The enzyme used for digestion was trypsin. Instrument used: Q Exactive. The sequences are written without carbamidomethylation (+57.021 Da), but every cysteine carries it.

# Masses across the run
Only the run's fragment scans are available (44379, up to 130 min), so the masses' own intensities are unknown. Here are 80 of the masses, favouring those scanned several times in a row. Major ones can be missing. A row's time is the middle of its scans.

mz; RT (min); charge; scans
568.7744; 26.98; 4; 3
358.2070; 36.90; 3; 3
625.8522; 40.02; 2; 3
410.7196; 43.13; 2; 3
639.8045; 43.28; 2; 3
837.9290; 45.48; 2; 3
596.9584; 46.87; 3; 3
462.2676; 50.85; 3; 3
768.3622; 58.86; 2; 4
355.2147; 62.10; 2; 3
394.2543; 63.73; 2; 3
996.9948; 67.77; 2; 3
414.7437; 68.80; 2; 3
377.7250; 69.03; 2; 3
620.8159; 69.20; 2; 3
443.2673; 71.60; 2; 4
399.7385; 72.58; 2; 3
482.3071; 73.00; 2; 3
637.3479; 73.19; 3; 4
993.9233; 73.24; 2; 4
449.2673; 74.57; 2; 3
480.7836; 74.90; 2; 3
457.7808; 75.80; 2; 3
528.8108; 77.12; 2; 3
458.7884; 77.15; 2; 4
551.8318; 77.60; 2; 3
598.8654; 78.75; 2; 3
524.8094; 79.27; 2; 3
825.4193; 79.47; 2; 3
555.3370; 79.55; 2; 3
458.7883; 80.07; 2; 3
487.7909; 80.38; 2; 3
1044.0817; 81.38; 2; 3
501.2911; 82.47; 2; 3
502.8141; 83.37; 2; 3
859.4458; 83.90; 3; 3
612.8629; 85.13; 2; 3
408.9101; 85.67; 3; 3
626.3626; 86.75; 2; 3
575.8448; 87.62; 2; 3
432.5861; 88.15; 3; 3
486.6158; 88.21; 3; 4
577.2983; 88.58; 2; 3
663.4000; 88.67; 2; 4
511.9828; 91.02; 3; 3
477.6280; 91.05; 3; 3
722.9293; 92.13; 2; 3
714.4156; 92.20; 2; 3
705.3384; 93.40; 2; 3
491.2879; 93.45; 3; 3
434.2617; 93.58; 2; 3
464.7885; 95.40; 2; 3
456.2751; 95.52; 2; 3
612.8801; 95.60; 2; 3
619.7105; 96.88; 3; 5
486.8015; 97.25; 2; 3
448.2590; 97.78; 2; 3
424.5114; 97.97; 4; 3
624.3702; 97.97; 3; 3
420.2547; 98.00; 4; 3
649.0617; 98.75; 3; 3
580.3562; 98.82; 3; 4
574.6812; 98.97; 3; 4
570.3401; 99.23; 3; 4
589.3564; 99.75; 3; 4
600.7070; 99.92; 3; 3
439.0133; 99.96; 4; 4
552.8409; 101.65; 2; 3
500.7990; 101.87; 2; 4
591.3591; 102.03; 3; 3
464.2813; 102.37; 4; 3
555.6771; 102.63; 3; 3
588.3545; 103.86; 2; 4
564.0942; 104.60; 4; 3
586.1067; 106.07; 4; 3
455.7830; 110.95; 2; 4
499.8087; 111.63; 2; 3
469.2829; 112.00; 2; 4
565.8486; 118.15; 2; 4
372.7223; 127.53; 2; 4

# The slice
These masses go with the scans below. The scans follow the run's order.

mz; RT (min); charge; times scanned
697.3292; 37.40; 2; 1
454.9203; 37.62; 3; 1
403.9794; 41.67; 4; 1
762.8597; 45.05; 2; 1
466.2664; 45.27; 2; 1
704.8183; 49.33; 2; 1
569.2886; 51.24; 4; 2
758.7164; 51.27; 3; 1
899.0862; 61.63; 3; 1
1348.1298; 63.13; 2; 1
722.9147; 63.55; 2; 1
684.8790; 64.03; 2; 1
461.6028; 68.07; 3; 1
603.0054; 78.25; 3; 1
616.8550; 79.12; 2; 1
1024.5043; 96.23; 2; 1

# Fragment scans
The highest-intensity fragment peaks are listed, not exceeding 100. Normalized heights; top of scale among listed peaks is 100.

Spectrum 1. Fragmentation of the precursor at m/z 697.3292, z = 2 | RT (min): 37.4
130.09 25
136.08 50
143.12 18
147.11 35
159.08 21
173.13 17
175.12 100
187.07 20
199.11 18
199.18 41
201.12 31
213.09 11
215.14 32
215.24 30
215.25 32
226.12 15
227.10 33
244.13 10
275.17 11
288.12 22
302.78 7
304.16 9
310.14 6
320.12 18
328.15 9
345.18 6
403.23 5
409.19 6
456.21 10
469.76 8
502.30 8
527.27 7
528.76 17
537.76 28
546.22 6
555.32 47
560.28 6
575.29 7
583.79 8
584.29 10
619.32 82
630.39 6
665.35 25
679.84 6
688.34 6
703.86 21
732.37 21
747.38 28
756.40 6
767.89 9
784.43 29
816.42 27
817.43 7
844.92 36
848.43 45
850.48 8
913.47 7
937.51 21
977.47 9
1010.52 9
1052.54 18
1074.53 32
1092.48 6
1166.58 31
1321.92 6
Peptide candidates:
#1 FGDPETQPIM[+15.9949]SR, 99%
Labelled peaks: 175.12 y1+, 619.32 y5+, 555.32 y5-CH4SO+, 848.43 y7+, 1074.53 y9+, 784.43 y7-CH4SO+, 537.76 y9++, 747.38 y6+, 320.12 b3+, 528.76 y9-H2O++, 456.21 int. PETQ, 328.15 int. PET, 1010.52 y9-CH4SO+, 977.47 y8+, 913.47 y8-CH4SO+, 546.22 b5+, 409.19 y3+, 310.14 int. PET-H2O

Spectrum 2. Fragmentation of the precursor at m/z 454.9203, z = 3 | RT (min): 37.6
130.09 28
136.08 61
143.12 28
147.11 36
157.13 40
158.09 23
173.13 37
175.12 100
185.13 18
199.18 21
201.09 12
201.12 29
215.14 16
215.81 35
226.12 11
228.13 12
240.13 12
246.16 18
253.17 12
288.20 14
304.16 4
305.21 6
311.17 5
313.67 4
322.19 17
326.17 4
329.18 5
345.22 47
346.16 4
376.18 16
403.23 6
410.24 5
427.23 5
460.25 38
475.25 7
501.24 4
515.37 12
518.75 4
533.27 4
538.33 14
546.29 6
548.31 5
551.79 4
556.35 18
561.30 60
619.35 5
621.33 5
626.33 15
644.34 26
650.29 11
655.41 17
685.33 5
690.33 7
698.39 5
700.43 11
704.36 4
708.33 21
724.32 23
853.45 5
Peptide candidates:
#1 VKGGLTVM[+15.9949]TN[+0.9840]GIR, 99%
Labelled peaks: 175.12 y1+, 561.30 y5+, 345.22 y3+, 460.25 y4+, 644.34 y6-CH4SO+, 158.09 y1-NH3+, 708.33 y6+, 556.35 b6+, 655.41 b7+, 538.33 b6-H2O+, 288.20 y2+, 228.13 int. GGL, 690.33 y6-H2O+, 329.18 int. GGLT, 346.16 y6-NH3++

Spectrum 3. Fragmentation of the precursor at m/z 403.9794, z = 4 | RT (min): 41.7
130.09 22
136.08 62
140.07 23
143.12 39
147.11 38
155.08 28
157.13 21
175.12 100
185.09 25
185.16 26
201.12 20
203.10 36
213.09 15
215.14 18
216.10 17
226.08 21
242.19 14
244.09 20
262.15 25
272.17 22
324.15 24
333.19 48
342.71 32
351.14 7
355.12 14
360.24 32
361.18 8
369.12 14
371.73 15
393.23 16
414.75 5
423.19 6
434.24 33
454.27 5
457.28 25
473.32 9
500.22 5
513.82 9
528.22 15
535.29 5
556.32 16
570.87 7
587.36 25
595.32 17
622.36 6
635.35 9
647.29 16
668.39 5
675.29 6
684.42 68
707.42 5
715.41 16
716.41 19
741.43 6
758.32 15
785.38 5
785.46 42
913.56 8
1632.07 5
Peptide candidates:
#1 TENELLKTPNLGRK, 90%
Labelled peaks: 684.42 y6+, 785.46 y7+, 147.11 y1+, 203.10 a2+, 360.24 y3+, 342.71 y6++, 587.36 y5+, 457.28 y8++, 130.09 y1-NH3+, 393.23 y7++, 213.09 b2-H2O+, 513.82 y9++, 473.32 y4+, 913.56 y8+

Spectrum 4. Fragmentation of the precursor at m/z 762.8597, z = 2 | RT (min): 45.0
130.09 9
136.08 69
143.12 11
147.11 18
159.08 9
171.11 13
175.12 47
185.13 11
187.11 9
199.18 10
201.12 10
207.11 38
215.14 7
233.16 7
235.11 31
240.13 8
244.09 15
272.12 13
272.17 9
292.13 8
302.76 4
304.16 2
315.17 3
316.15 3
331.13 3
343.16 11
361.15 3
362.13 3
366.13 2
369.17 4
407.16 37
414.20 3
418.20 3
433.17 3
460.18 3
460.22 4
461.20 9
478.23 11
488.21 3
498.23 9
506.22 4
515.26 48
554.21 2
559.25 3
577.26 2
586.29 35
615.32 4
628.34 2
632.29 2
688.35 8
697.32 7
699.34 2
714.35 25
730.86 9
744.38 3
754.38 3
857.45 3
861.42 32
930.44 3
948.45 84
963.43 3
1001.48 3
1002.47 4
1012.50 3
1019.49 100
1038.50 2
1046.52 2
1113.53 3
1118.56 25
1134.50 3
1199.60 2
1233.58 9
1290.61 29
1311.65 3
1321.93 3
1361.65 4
Peptide candidates:
#1 YAGDVASFQAPGGER, 99%
Labelled peaks: 1019.49 y10+, 948.45 y9+, 136.08 Imm-Y, 515.26 y5+, 175.12 y1+, 207.11 a2+, 407.16 b4+, 586.29 y6+, 861.42 y8+, 235.11 b2+, 1290.61 y13+, 1118.56 y11+, 714.35 y7+, 244.09 int. AGD, 272.12 int. GDV, 171.11 int. VA, 478.23 a5+, 143.12 int. VA-CO, 343.16 int. AGDV, 1233.58 y12+, 159.08 int. AS, 498.23 y5-NH3+, 292.13 b3+, 697.32 y7-NH3+, 506.22 b5+, 1361.65 y14+, 1002.47 y10-NH3+, 930.44 y9-H2O+, 559.25 b6-H2O+, 1001.48 y10-H2O+, 488.21 b5-H2O+, 418.20 y4+, 304.16 y2+, 577.26 b6+

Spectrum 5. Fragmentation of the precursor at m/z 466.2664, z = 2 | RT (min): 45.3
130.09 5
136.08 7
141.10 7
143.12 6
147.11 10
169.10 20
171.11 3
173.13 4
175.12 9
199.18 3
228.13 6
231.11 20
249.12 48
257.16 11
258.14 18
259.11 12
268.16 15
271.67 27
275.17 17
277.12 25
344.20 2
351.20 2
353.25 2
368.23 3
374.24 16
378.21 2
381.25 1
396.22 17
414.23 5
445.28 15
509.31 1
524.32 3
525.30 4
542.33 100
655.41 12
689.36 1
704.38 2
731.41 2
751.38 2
Peptide candidates:
#1 EFIPAVQK, 95%
Labelled peaks: 542.33 y5+, 249.12 a2+, 271.67 y5++, 277.12 b2+, 169.10 int. PA, 258.14 y2-NH3+, 275.17 y2+, 396.22 int. PAVQ, 374.24 y3+, 268.16 int. PAV, 445.28 y4+, 259.11 b2-H2O+, 655.41 y6+, 257.16 y2-H2O+, 147.11 y1+, 141.10 int. PA-CO, 228.13 int. VQ, 143.12 int. AV-CO, 130.09 y1-NH3+, 525.30 y5-NH3+, 171.11 int. AV, 381.25 int. IPAV

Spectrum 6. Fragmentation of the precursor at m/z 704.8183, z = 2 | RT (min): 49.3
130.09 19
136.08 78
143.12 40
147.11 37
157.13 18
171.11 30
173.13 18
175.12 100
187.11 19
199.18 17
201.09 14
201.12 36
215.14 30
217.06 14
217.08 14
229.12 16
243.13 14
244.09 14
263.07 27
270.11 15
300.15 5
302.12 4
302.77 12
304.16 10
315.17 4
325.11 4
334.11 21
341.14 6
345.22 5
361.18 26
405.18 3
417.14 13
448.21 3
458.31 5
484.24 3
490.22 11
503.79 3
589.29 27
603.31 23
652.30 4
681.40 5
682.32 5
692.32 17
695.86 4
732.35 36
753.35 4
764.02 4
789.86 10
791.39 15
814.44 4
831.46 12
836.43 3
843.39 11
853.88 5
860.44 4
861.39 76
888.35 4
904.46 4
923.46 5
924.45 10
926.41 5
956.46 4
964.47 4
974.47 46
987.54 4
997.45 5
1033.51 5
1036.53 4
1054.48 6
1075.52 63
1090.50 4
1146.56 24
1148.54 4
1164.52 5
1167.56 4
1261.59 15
Peptide candidates:
#1 M[+15.9949]N[+0.9840]ATLEELEGER, 99%
Labelled peaks: 175.12 y1+, 861.39 y7+, 1075.52 y9+, 974.47 y8+, 732.35 y6+, 215.14 int. TL, 263.07 b2+, 361.18 y3+, 1146.56 y10+, 603.31 y5+, 334.11 b3+, 270.11 b3-CH4SO+, 1261.59 y11+, 243.13 int. LE, 417.14 b4-H2O+, 490.22 y4+, 843.39 y7-H2O+, 304.16 y2+, 300.15 int. LEG, 956.46 y8-H2O+, 484.24 b5-CH4SO+

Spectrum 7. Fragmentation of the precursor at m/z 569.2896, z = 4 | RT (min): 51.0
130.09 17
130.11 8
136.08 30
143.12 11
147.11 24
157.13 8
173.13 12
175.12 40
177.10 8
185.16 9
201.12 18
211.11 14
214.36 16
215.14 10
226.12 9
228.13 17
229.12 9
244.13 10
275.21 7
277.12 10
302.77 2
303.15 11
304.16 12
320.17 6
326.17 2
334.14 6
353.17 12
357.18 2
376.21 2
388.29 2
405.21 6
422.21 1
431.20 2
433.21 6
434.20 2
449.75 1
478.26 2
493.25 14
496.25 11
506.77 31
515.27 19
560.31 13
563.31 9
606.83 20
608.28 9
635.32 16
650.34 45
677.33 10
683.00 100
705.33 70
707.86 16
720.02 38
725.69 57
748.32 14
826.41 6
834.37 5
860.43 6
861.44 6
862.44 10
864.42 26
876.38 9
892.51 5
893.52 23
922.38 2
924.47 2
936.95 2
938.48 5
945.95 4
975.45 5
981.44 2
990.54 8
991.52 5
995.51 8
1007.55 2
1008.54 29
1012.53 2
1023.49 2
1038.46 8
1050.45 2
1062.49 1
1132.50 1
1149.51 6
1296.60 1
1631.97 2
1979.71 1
Peptide candidates:
#1 VQYRPSEDSSLGGFVGYTRR, 99%
Labelled peaks: 683.00 y18+++, 725.69 y19+++, 650.34 y12++, 175.12 y1+, 506.77 y9++, 136.08 Imm-Y, 864.42 y16++, 606.83 y11++, 201.12 int. SL, 228.13 b2+, 707.86 y13++, 635.32 y5-NH3+, 211.11 b2-NH3+, 173.13 int. SL-CO, 304.16 int. GFV, 563.31 y10++, 995.51 y9-NH3+, 320.17 int. YR, 1149.51 b10+, 860.43 b7+, 938.48 y8-NH3+, 975.45 b8+, 478.26 y8++, 1012.53 y9+, 376.21 y6++, 449.75 y7++, 1062.49 b9+

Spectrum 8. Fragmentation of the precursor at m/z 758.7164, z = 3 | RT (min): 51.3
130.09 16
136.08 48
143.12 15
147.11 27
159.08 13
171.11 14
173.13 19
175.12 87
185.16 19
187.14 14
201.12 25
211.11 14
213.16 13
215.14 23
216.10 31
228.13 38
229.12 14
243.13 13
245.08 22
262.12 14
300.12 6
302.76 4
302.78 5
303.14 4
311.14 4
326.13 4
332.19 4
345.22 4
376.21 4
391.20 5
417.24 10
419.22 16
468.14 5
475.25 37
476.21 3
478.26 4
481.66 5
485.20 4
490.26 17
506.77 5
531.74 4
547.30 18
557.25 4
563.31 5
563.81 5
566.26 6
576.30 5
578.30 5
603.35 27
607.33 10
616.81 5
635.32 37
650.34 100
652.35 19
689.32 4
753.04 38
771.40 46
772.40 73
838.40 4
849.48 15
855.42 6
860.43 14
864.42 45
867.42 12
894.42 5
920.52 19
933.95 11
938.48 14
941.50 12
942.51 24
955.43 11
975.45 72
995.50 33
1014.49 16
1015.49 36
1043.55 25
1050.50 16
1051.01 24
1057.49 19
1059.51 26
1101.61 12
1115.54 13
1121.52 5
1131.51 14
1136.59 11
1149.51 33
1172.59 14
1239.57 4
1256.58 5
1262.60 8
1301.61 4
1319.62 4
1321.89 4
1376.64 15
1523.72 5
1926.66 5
The same neutral mass as scan 7, in a different charge state and at about the same time. The peaks in common include that scan's b10+, y1+, y6++, y8++, y9++, y10++, y12++ and y16++.
Peptide candidates:
#1 VQYRPSEDSSLGGFVGYTRR, 99%
Labelled peaks: 650.34 y12++, 175.12 y1+, 975.45 b8+, 136.08 Imm-Y, 864.42 y16++, 753.04 precursor-NH3+++, 228.13 b2+, 635.32 y5-NH3+, 1015.49 y18-NH3++, 995.50 y9-NH3+, 1149.51 b10+, 201.12 int. SL, 1051.01 b19++ iso1, 245.08 int. ED, 652.35 y5+, 173.13 int. SL-CO, 547.30 b4+, 1050.50 b19++, 1376.64 b13+, 143.12 int. LG-CO, 860.43 b7+, 1131.51 b10-H2O+, 211.11 b2-NH3+, 262.12 int. GGF, 938.48 y8-NH3+, 171.11 int. LG, 933.95 y17-NH3++, 1262.60 b11+, 855.42 y16-H2O++, 566.26 b10-H2O++, 506.77 y9++, 578.30 y4-NH3+, 1121.52 a10+, 563.81 y10++ iso1, 391.20 b3+, 563.31 y10++, 1523.72 b14+, 531.74 b9++, 376.21 y6++, 478.26 y8++, 1319.62 b12+, 1301.61 b12-H2O+

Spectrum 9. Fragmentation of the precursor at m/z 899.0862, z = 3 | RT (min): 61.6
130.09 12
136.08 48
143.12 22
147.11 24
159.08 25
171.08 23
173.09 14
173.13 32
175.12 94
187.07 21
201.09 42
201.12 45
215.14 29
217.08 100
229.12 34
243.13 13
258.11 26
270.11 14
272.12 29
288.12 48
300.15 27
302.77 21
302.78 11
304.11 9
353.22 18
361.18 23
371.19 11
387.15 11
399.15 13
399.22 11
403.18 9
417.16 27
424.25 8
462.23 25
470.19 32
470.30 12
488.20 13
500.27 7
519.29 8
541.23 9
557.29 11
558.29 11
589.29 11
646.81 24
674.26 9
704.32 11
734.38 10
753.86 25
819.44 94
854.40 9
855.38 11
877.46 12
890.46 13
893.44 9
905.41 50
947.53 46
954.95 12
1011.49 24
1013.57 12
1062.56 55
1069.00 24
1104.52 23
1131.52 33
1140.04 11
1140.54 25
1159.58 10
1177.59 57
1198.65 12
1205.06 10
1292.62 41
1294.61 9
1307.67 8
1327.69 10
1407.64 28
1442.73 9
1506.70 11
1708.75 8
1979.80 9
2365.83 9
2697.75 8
Peptide candidates:
#1 TDAEAADLVTSDVDDN[+0.9840]DKPFLTGER, 99%
Labelled peaks: 217.08 b2+, 819.44 y7+, 175.12 y1+, 1177.59 y10+, 1062.56 y9+, 905.41 y16++, 288.12 b3+, 947.53 y8+, 201.12 int. VT, 201.09 int. AE, 1292.62 y11+, 229.12 int. DL, 1131.52 y21-NH3++, 470.19 b5-H2O+, 173.13 int. VT-CO, 215.14 int. LT, 272.12 int. AEA, 1407.64 y12+, 300.15 int. ADL, 417.16 b4+, 258.11 int. AAD, 753.86 y13++, 462.23 y4+, 159.08 int. TG, 1140.54 y21++ iso1, 1069.00 y19++, 646.81 y11++, 1011.49 y18++, 361.18 y3+, 1104.52 y20++, 187.07 int. DA, 173.09 int. AE-CO, 270.11 b3-H2O+, 399.15 b4-H2O+, 488.20 b5+, 954.95 y17++, 387.15 int. DAEA, 1506.70 y13+, 704.32 y12++, 558.29 y5-NH3+, 371.19 int. AADL, 1140.04 y21++, 589.29 y10++, 1159.58 y10-H2O+, 403.18 int. VTSD, 304.11 int. TSD, 674.26 b7+, 541.23 b6-H2O+, 1708.75 y15+

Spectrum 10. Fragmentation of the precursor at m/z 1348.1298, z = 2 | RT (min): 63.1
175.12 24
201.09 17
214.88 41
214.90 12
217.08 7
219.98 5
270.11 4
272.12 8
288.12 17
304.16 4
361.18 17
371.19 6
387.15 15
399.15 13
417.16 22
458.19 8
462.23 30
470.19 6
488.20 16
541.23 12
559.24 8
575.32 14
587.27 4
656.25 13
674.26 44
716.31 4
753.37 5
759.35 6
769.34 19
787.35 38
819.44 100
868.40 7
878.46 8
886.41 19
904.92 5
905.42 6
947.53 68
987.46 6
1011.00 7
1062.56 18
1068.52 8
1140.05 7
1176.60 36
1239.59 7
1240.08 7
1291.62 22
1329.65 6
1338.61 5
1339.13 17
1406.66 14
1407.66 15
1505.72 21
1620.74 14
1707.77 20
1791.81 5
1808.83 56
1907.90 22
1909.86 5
Peptide candidates:
#1 TDAEAADLVTSDVDDNDKPFLTGER isolated at M+1, 99%
Labelled peaks: 819.44 y7+, 947.53 y8+, 1808.83 y16+, 674.26 b7+, 787.35 b8+, 1176.60 y10+, 462.23 y4+, 175.12 y1+, 417.16 b4+, 1291.62 y11+, 1907.90 y17+, 1505.72 y13+, 1707.77 y15+, 769.34 b8-H2O+, 886.41 b9+, 1062.56 y9+, 1339.13 precursor-H2O++ iso1, 361.18 y3+, 201.09 int. AE, 288.12 b3+, 488.20 b5+, 387.15 int. DAEA, 1407.66 y12+ iso1, 1406.66 y12+, 1620.74 y14+, 575.32 y5+, 656.25 b7-H2O+, 399.15 b4-H2O+, 541.23 b6-H2O+, 272.12 int. AEA, 559.24 b6+, 1239.59 y23++, 217.08 b2+, 1011.00 y18++, 868.40 b9-H2O+, 987.46 b10+, 759.35 a8+, 371.19 int. AADL, 470.19 b5-H2O+, 905.42 y16++ iso1, 1338.61 precursor-H2O++, 1791.81 y16-NH3+, 904.92 y16++, 304.16 y2+, 270.11 b3-H2O+

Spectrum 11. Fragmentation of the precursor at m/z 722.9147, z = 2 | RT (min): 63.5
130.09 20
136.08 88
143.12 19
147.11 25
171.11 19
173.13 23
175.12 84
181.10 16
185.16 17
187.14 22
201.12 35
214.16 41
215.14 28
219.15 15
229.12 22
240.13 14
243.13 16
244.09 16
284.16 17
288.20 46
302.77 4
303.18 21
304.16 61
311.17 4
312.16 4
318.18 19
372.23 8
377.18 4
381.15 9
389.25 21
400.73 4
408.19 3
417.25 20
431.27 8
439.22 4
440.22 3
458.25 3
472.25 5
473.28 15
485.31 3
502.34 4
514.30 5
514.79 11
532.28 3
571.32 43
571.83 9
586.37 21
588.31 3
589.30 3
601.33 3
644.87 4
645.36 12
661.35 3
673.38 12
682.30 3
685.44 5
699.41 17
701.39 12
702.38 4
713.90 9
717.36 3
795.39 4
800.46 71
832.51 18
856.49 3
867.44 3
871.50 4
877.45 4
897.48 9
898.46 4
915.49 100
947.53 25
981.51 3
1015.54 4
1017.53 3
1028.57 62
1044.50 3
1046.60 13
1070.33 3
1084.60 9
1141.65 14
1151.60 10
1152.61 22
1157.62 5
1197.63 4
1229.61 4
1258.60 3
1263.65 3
Peptide candidates:
#1 VGFLLDTKGPEIR, 99%
Labelled peaks: 915.49 y8+, 175.12 y1+, 800.46 y7+, 1028.57 b10+, 304.16 b3+, 288.20 y2+, 571.32 y5+, 201.12 int. LD-CO, 215.14 int. EI-CO, 229.12 int. LD, 389.25 a4+, 417.25 b4+, 318.18 int. GFL, 699.41 y6+, 243.13 int. EI, 1141.65 y10+, 645.36 b6+, 673.38 y12++, 514.79 b10++, 713.90 precursor-H2O++, 897.48 y8-H2O+, 431.27 int. GFLL, 514.30 y4+, 1157.62 b11+, 898.46 y8-NH3+, 400.73 y7++, 644.87 y11++, 856.49 b8-H2O+, 458.25 y8++

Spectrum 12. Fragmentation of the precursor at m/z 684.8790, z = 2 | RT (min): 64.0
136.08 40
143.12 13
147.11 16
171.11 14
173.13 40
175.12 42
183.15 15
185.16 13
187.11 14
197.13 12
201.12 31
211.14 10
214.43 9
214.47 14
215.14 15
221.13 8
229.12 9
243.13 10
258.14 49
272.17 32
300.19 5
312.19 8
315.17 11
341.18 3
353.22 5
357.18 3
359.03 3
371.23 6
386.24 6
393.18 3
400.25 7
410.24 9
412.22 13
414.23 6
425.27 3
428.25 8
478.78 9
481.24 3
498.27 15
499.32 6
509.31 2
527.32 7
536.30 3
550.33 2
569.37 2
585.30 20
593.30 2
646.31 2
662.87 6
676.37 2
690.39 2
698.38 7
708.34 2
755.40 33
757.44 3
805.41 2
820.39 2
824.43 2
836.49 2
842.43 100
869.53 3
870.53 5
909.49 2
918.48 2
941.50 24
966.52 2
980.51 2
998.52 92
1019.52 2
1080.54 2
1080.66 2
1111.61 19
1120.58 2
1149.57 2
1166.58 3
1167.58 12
Peptide candidates:
#1 SGLLGVSGLSPEPR, 99%
Labelled peaks: 842.43 y8+, 998.52 y10+, 258.14 b3+, 175.12 y1+, 173.13 int. LS-CO, 755.40 y7+, 272.17 y2+, 201.12 int. LS, 941.50 y9+, 585.30 y5+, 1111.61 y11+, 498.27 y4+, 171.11 int. GL, 187.11 int. VS, 143.12 int. GL-CO, 410.24 b5-H2O+, 428.25 b5+, 400.25 a5+, 527.32 b6+, 698.38 y6+, 371.23 b4+, 499.32 a6+, 353.22 b4-H2O+, 481.24 y4-NH3+, 980.51 y10-H2O+, 509.31 b6-H2O+, 676.37 precursor-NH3++, 824.43 y8-H2O+

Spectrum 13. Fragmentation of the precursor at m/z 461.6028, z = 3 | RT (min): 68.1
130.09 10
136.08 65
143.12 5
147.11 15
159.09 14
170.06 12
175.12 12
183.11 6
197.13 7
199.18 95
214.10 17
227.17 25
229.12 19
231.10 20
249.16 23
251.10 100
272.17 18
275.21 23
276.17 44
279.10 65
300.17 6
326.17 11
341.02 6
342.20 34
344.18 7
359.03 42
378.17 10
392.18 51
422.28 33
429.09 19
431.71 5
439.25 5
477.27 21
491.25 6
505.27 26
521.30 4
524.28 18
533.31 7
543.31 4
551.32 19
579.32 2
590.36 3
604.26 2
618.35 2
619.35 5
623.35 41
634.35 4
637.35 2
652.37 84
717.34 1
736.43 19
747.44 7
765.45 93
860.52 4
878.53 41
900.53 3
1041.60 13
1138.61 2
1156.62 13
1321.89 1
Peptide candidates:
#1 IIDYIITEFKK, 99%
Labelled peaks: 251.10 int. DY-CO, 199.18 a2+, 765.45 y6+, 652.37 y5+, 279.10 int. DY, 136.08 Imm-Y, 392.18 int. IDY, 276.17 int. FK, 878.53 y7+, 342.20 b3+, 422.28 y3+, 505.27 b4+, 227.17 b2+, 275.21 y2+, 477.27 a4+, 231.10 int. TE, 229.12 int. ID, 551.32 y4+, 147.11 y1+, 1041.60 y8+, 1156.62 y9+, 326.17 int. ITE-H2O, 130.09 y1-NH3+, 378.17 int. TEF, 747.44 y6-H2O+, 533.31 y4-H2O+, 344.18 int. ITE, 491.25 int. ITEF, 634.35 y5-H2O+, 860.52 y7-H2O+, 521.30 y8++, 590.36 a5+, 618.35 b5+, 1138.61 y9-H2O+

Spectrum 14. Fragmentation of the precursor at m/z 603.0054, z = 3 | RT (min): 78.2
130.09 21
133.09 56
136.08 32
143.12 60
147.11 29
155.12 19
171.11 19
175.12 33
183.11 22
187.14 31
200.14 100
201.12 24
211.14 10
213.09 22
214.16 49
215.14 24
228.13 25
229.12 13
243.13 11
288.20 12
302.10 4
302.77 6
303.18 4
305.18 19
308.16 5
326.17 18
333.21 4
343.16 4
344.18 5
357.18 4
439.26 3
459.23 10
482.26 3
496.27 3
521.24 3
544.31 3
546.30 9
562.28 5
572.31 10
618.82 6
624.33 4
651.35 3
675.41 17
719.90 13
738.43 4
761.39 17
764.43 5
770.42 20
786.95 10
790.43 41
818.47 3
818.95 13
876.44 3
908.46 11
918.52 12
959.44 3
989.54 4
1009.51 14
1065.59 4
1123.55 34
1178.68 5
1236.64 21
Peptide candidates:
#1 GIPTLM[+15.9949]LFKN[+0.9840]GTLVGTK, 98%
Labelled peaks: 143.12 a2+, 790.43 y8+, 147.11 y1+, 130.09 y1-NH3+, 770.42 y14++, 305.18 y3+, 171.11 b2+, 818.95 y15++, 719.90 y13++, 918.52 y9+, 572.31 int. PTLM[+15.9949]L, 459.23 int. PTLM[+15.9949], 786.95 y15-CH4SO++, 546.30 y15+++, 1178.68 y11+, 738.43 y14-CH4SO++, 1065.59 y10+

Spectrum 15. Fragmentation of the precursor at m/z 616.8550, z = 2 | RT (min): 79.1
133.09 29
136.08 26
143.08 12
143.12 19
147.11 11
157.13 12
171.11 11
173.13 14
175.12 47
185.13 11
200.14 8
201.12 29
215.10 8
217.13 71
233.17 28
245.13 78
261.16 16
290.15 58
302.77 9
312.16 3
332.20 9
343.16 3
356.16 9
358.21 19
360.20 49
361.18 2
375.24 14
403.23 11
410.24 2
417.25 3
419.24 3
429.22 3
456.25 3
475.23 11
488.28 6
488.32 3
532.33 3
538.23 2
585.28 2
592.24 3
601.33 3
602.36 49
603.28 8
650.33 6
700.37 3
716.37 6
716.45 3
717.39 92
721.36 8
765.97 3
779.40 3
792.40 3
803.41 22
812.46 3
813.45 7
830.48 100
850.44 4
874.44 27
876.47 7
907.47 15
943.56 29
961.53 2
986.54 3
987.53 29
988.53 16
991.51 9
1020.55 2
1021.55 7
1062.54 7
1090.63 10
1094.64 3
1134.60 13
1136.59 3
Peptide candidates:
#1 AAFLLDNLLSR, 99%
Labelled peaks: 830.48 y7+, 717.39 y6+, 290.15 b3+, 602.36 y5+, 175.12 y1+, 943.56 y8+, 201.12 int. LS, 233.17 int. FL-CO, 358.21 y3-NH3+, 261.16 int. FL, 173.13 int. LS-CO, 375.24 y3+, 143.08 b2+, 403.23 b4+, 1090.63 y9+, 332.20 int. AFL, 813.45 y7-NH3+, 812.46 y7-H2O+, 700.37 y6-NH3+, 343.16 int. LDN, 456.25 int. LLDN, 488.32 y4+
Another precursor seems to contribute: GQTGQQLLIGAYQALER (3+), giving 417.25 y3+, 488.28 y4+, 779.40 y6+, 850.44 y7+, 907.47 y8+, 1020.55 y9+

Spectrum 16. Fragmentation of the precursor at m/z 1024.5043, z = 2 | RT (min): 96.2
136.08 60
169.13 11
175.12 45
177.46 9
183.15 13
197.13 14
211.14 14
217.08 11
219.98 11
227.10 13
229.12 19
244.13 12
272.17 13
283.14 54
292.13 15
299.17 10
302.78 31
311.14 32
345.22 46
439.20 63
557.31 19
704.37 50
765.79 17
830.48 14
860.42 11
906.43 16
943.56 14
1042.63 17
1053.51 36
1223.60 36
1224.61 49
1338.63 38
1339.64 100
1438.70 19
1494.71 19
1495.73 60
Peptide candidates:
#1 FYQLGVDGLFSDFPDVAR isolated at M+2, 99%
Labelled peaks: 1339.64 y12+ iso1, 439.20 b3+, 136.08 Imm-Y, 283.14 a2+, 704.37 y6+, 1224.61 y11+ iso1, 345.22 y3+, 175.12 y1+, 1338.63 y12+, 1223.60 y11+, 1053.51 y9+, 311.14 b2+, 557.31 y5+, 1494.71 y14+, 906.43 y8+, 292.13 int. YQ, 299.17 int. QLG

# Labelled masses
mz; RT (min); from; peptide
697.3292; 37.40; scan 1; FGDPETQPIM[+15.9949]SR
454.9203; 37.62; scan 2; VKGGLTVM[+15.9949]TN[+0.9840]GIR
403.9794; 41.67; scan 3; TENELLKTPNLGRK
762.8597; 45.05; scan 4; YAGDVASFQAPGGER
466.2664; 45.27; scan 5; EFIPAVQK
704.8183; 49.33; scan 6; M[+15.9949]N[+0.9840]ATLEELEGER
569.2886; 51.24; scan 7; VQYRPSEDSSLGGFVGYTRR
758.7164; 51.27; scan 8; VQYRPSEDSSLGGFVGYTRR
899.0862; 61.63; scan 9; TDAEAADLVTSDVDDN[+0.9840]DKPFLTGER
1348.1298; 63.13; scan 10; TDAEAADLVTSDVDDNDKPFLTGER isolated at M+1
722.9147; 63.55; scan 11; VGFLLDTKGPEIR
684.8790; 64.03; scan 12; SGLLGVSGLSPEPR
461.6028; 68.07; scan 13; IIDYIITEFKK
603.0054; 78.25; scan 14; GIPTLM[+15.9949]LFKN[+0.9840]GTLVGTK
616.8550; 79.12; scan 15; AAFLLDNLLSR
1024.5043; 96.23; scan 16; FYQLGVDGLFSDFPDVAR isolated at M+2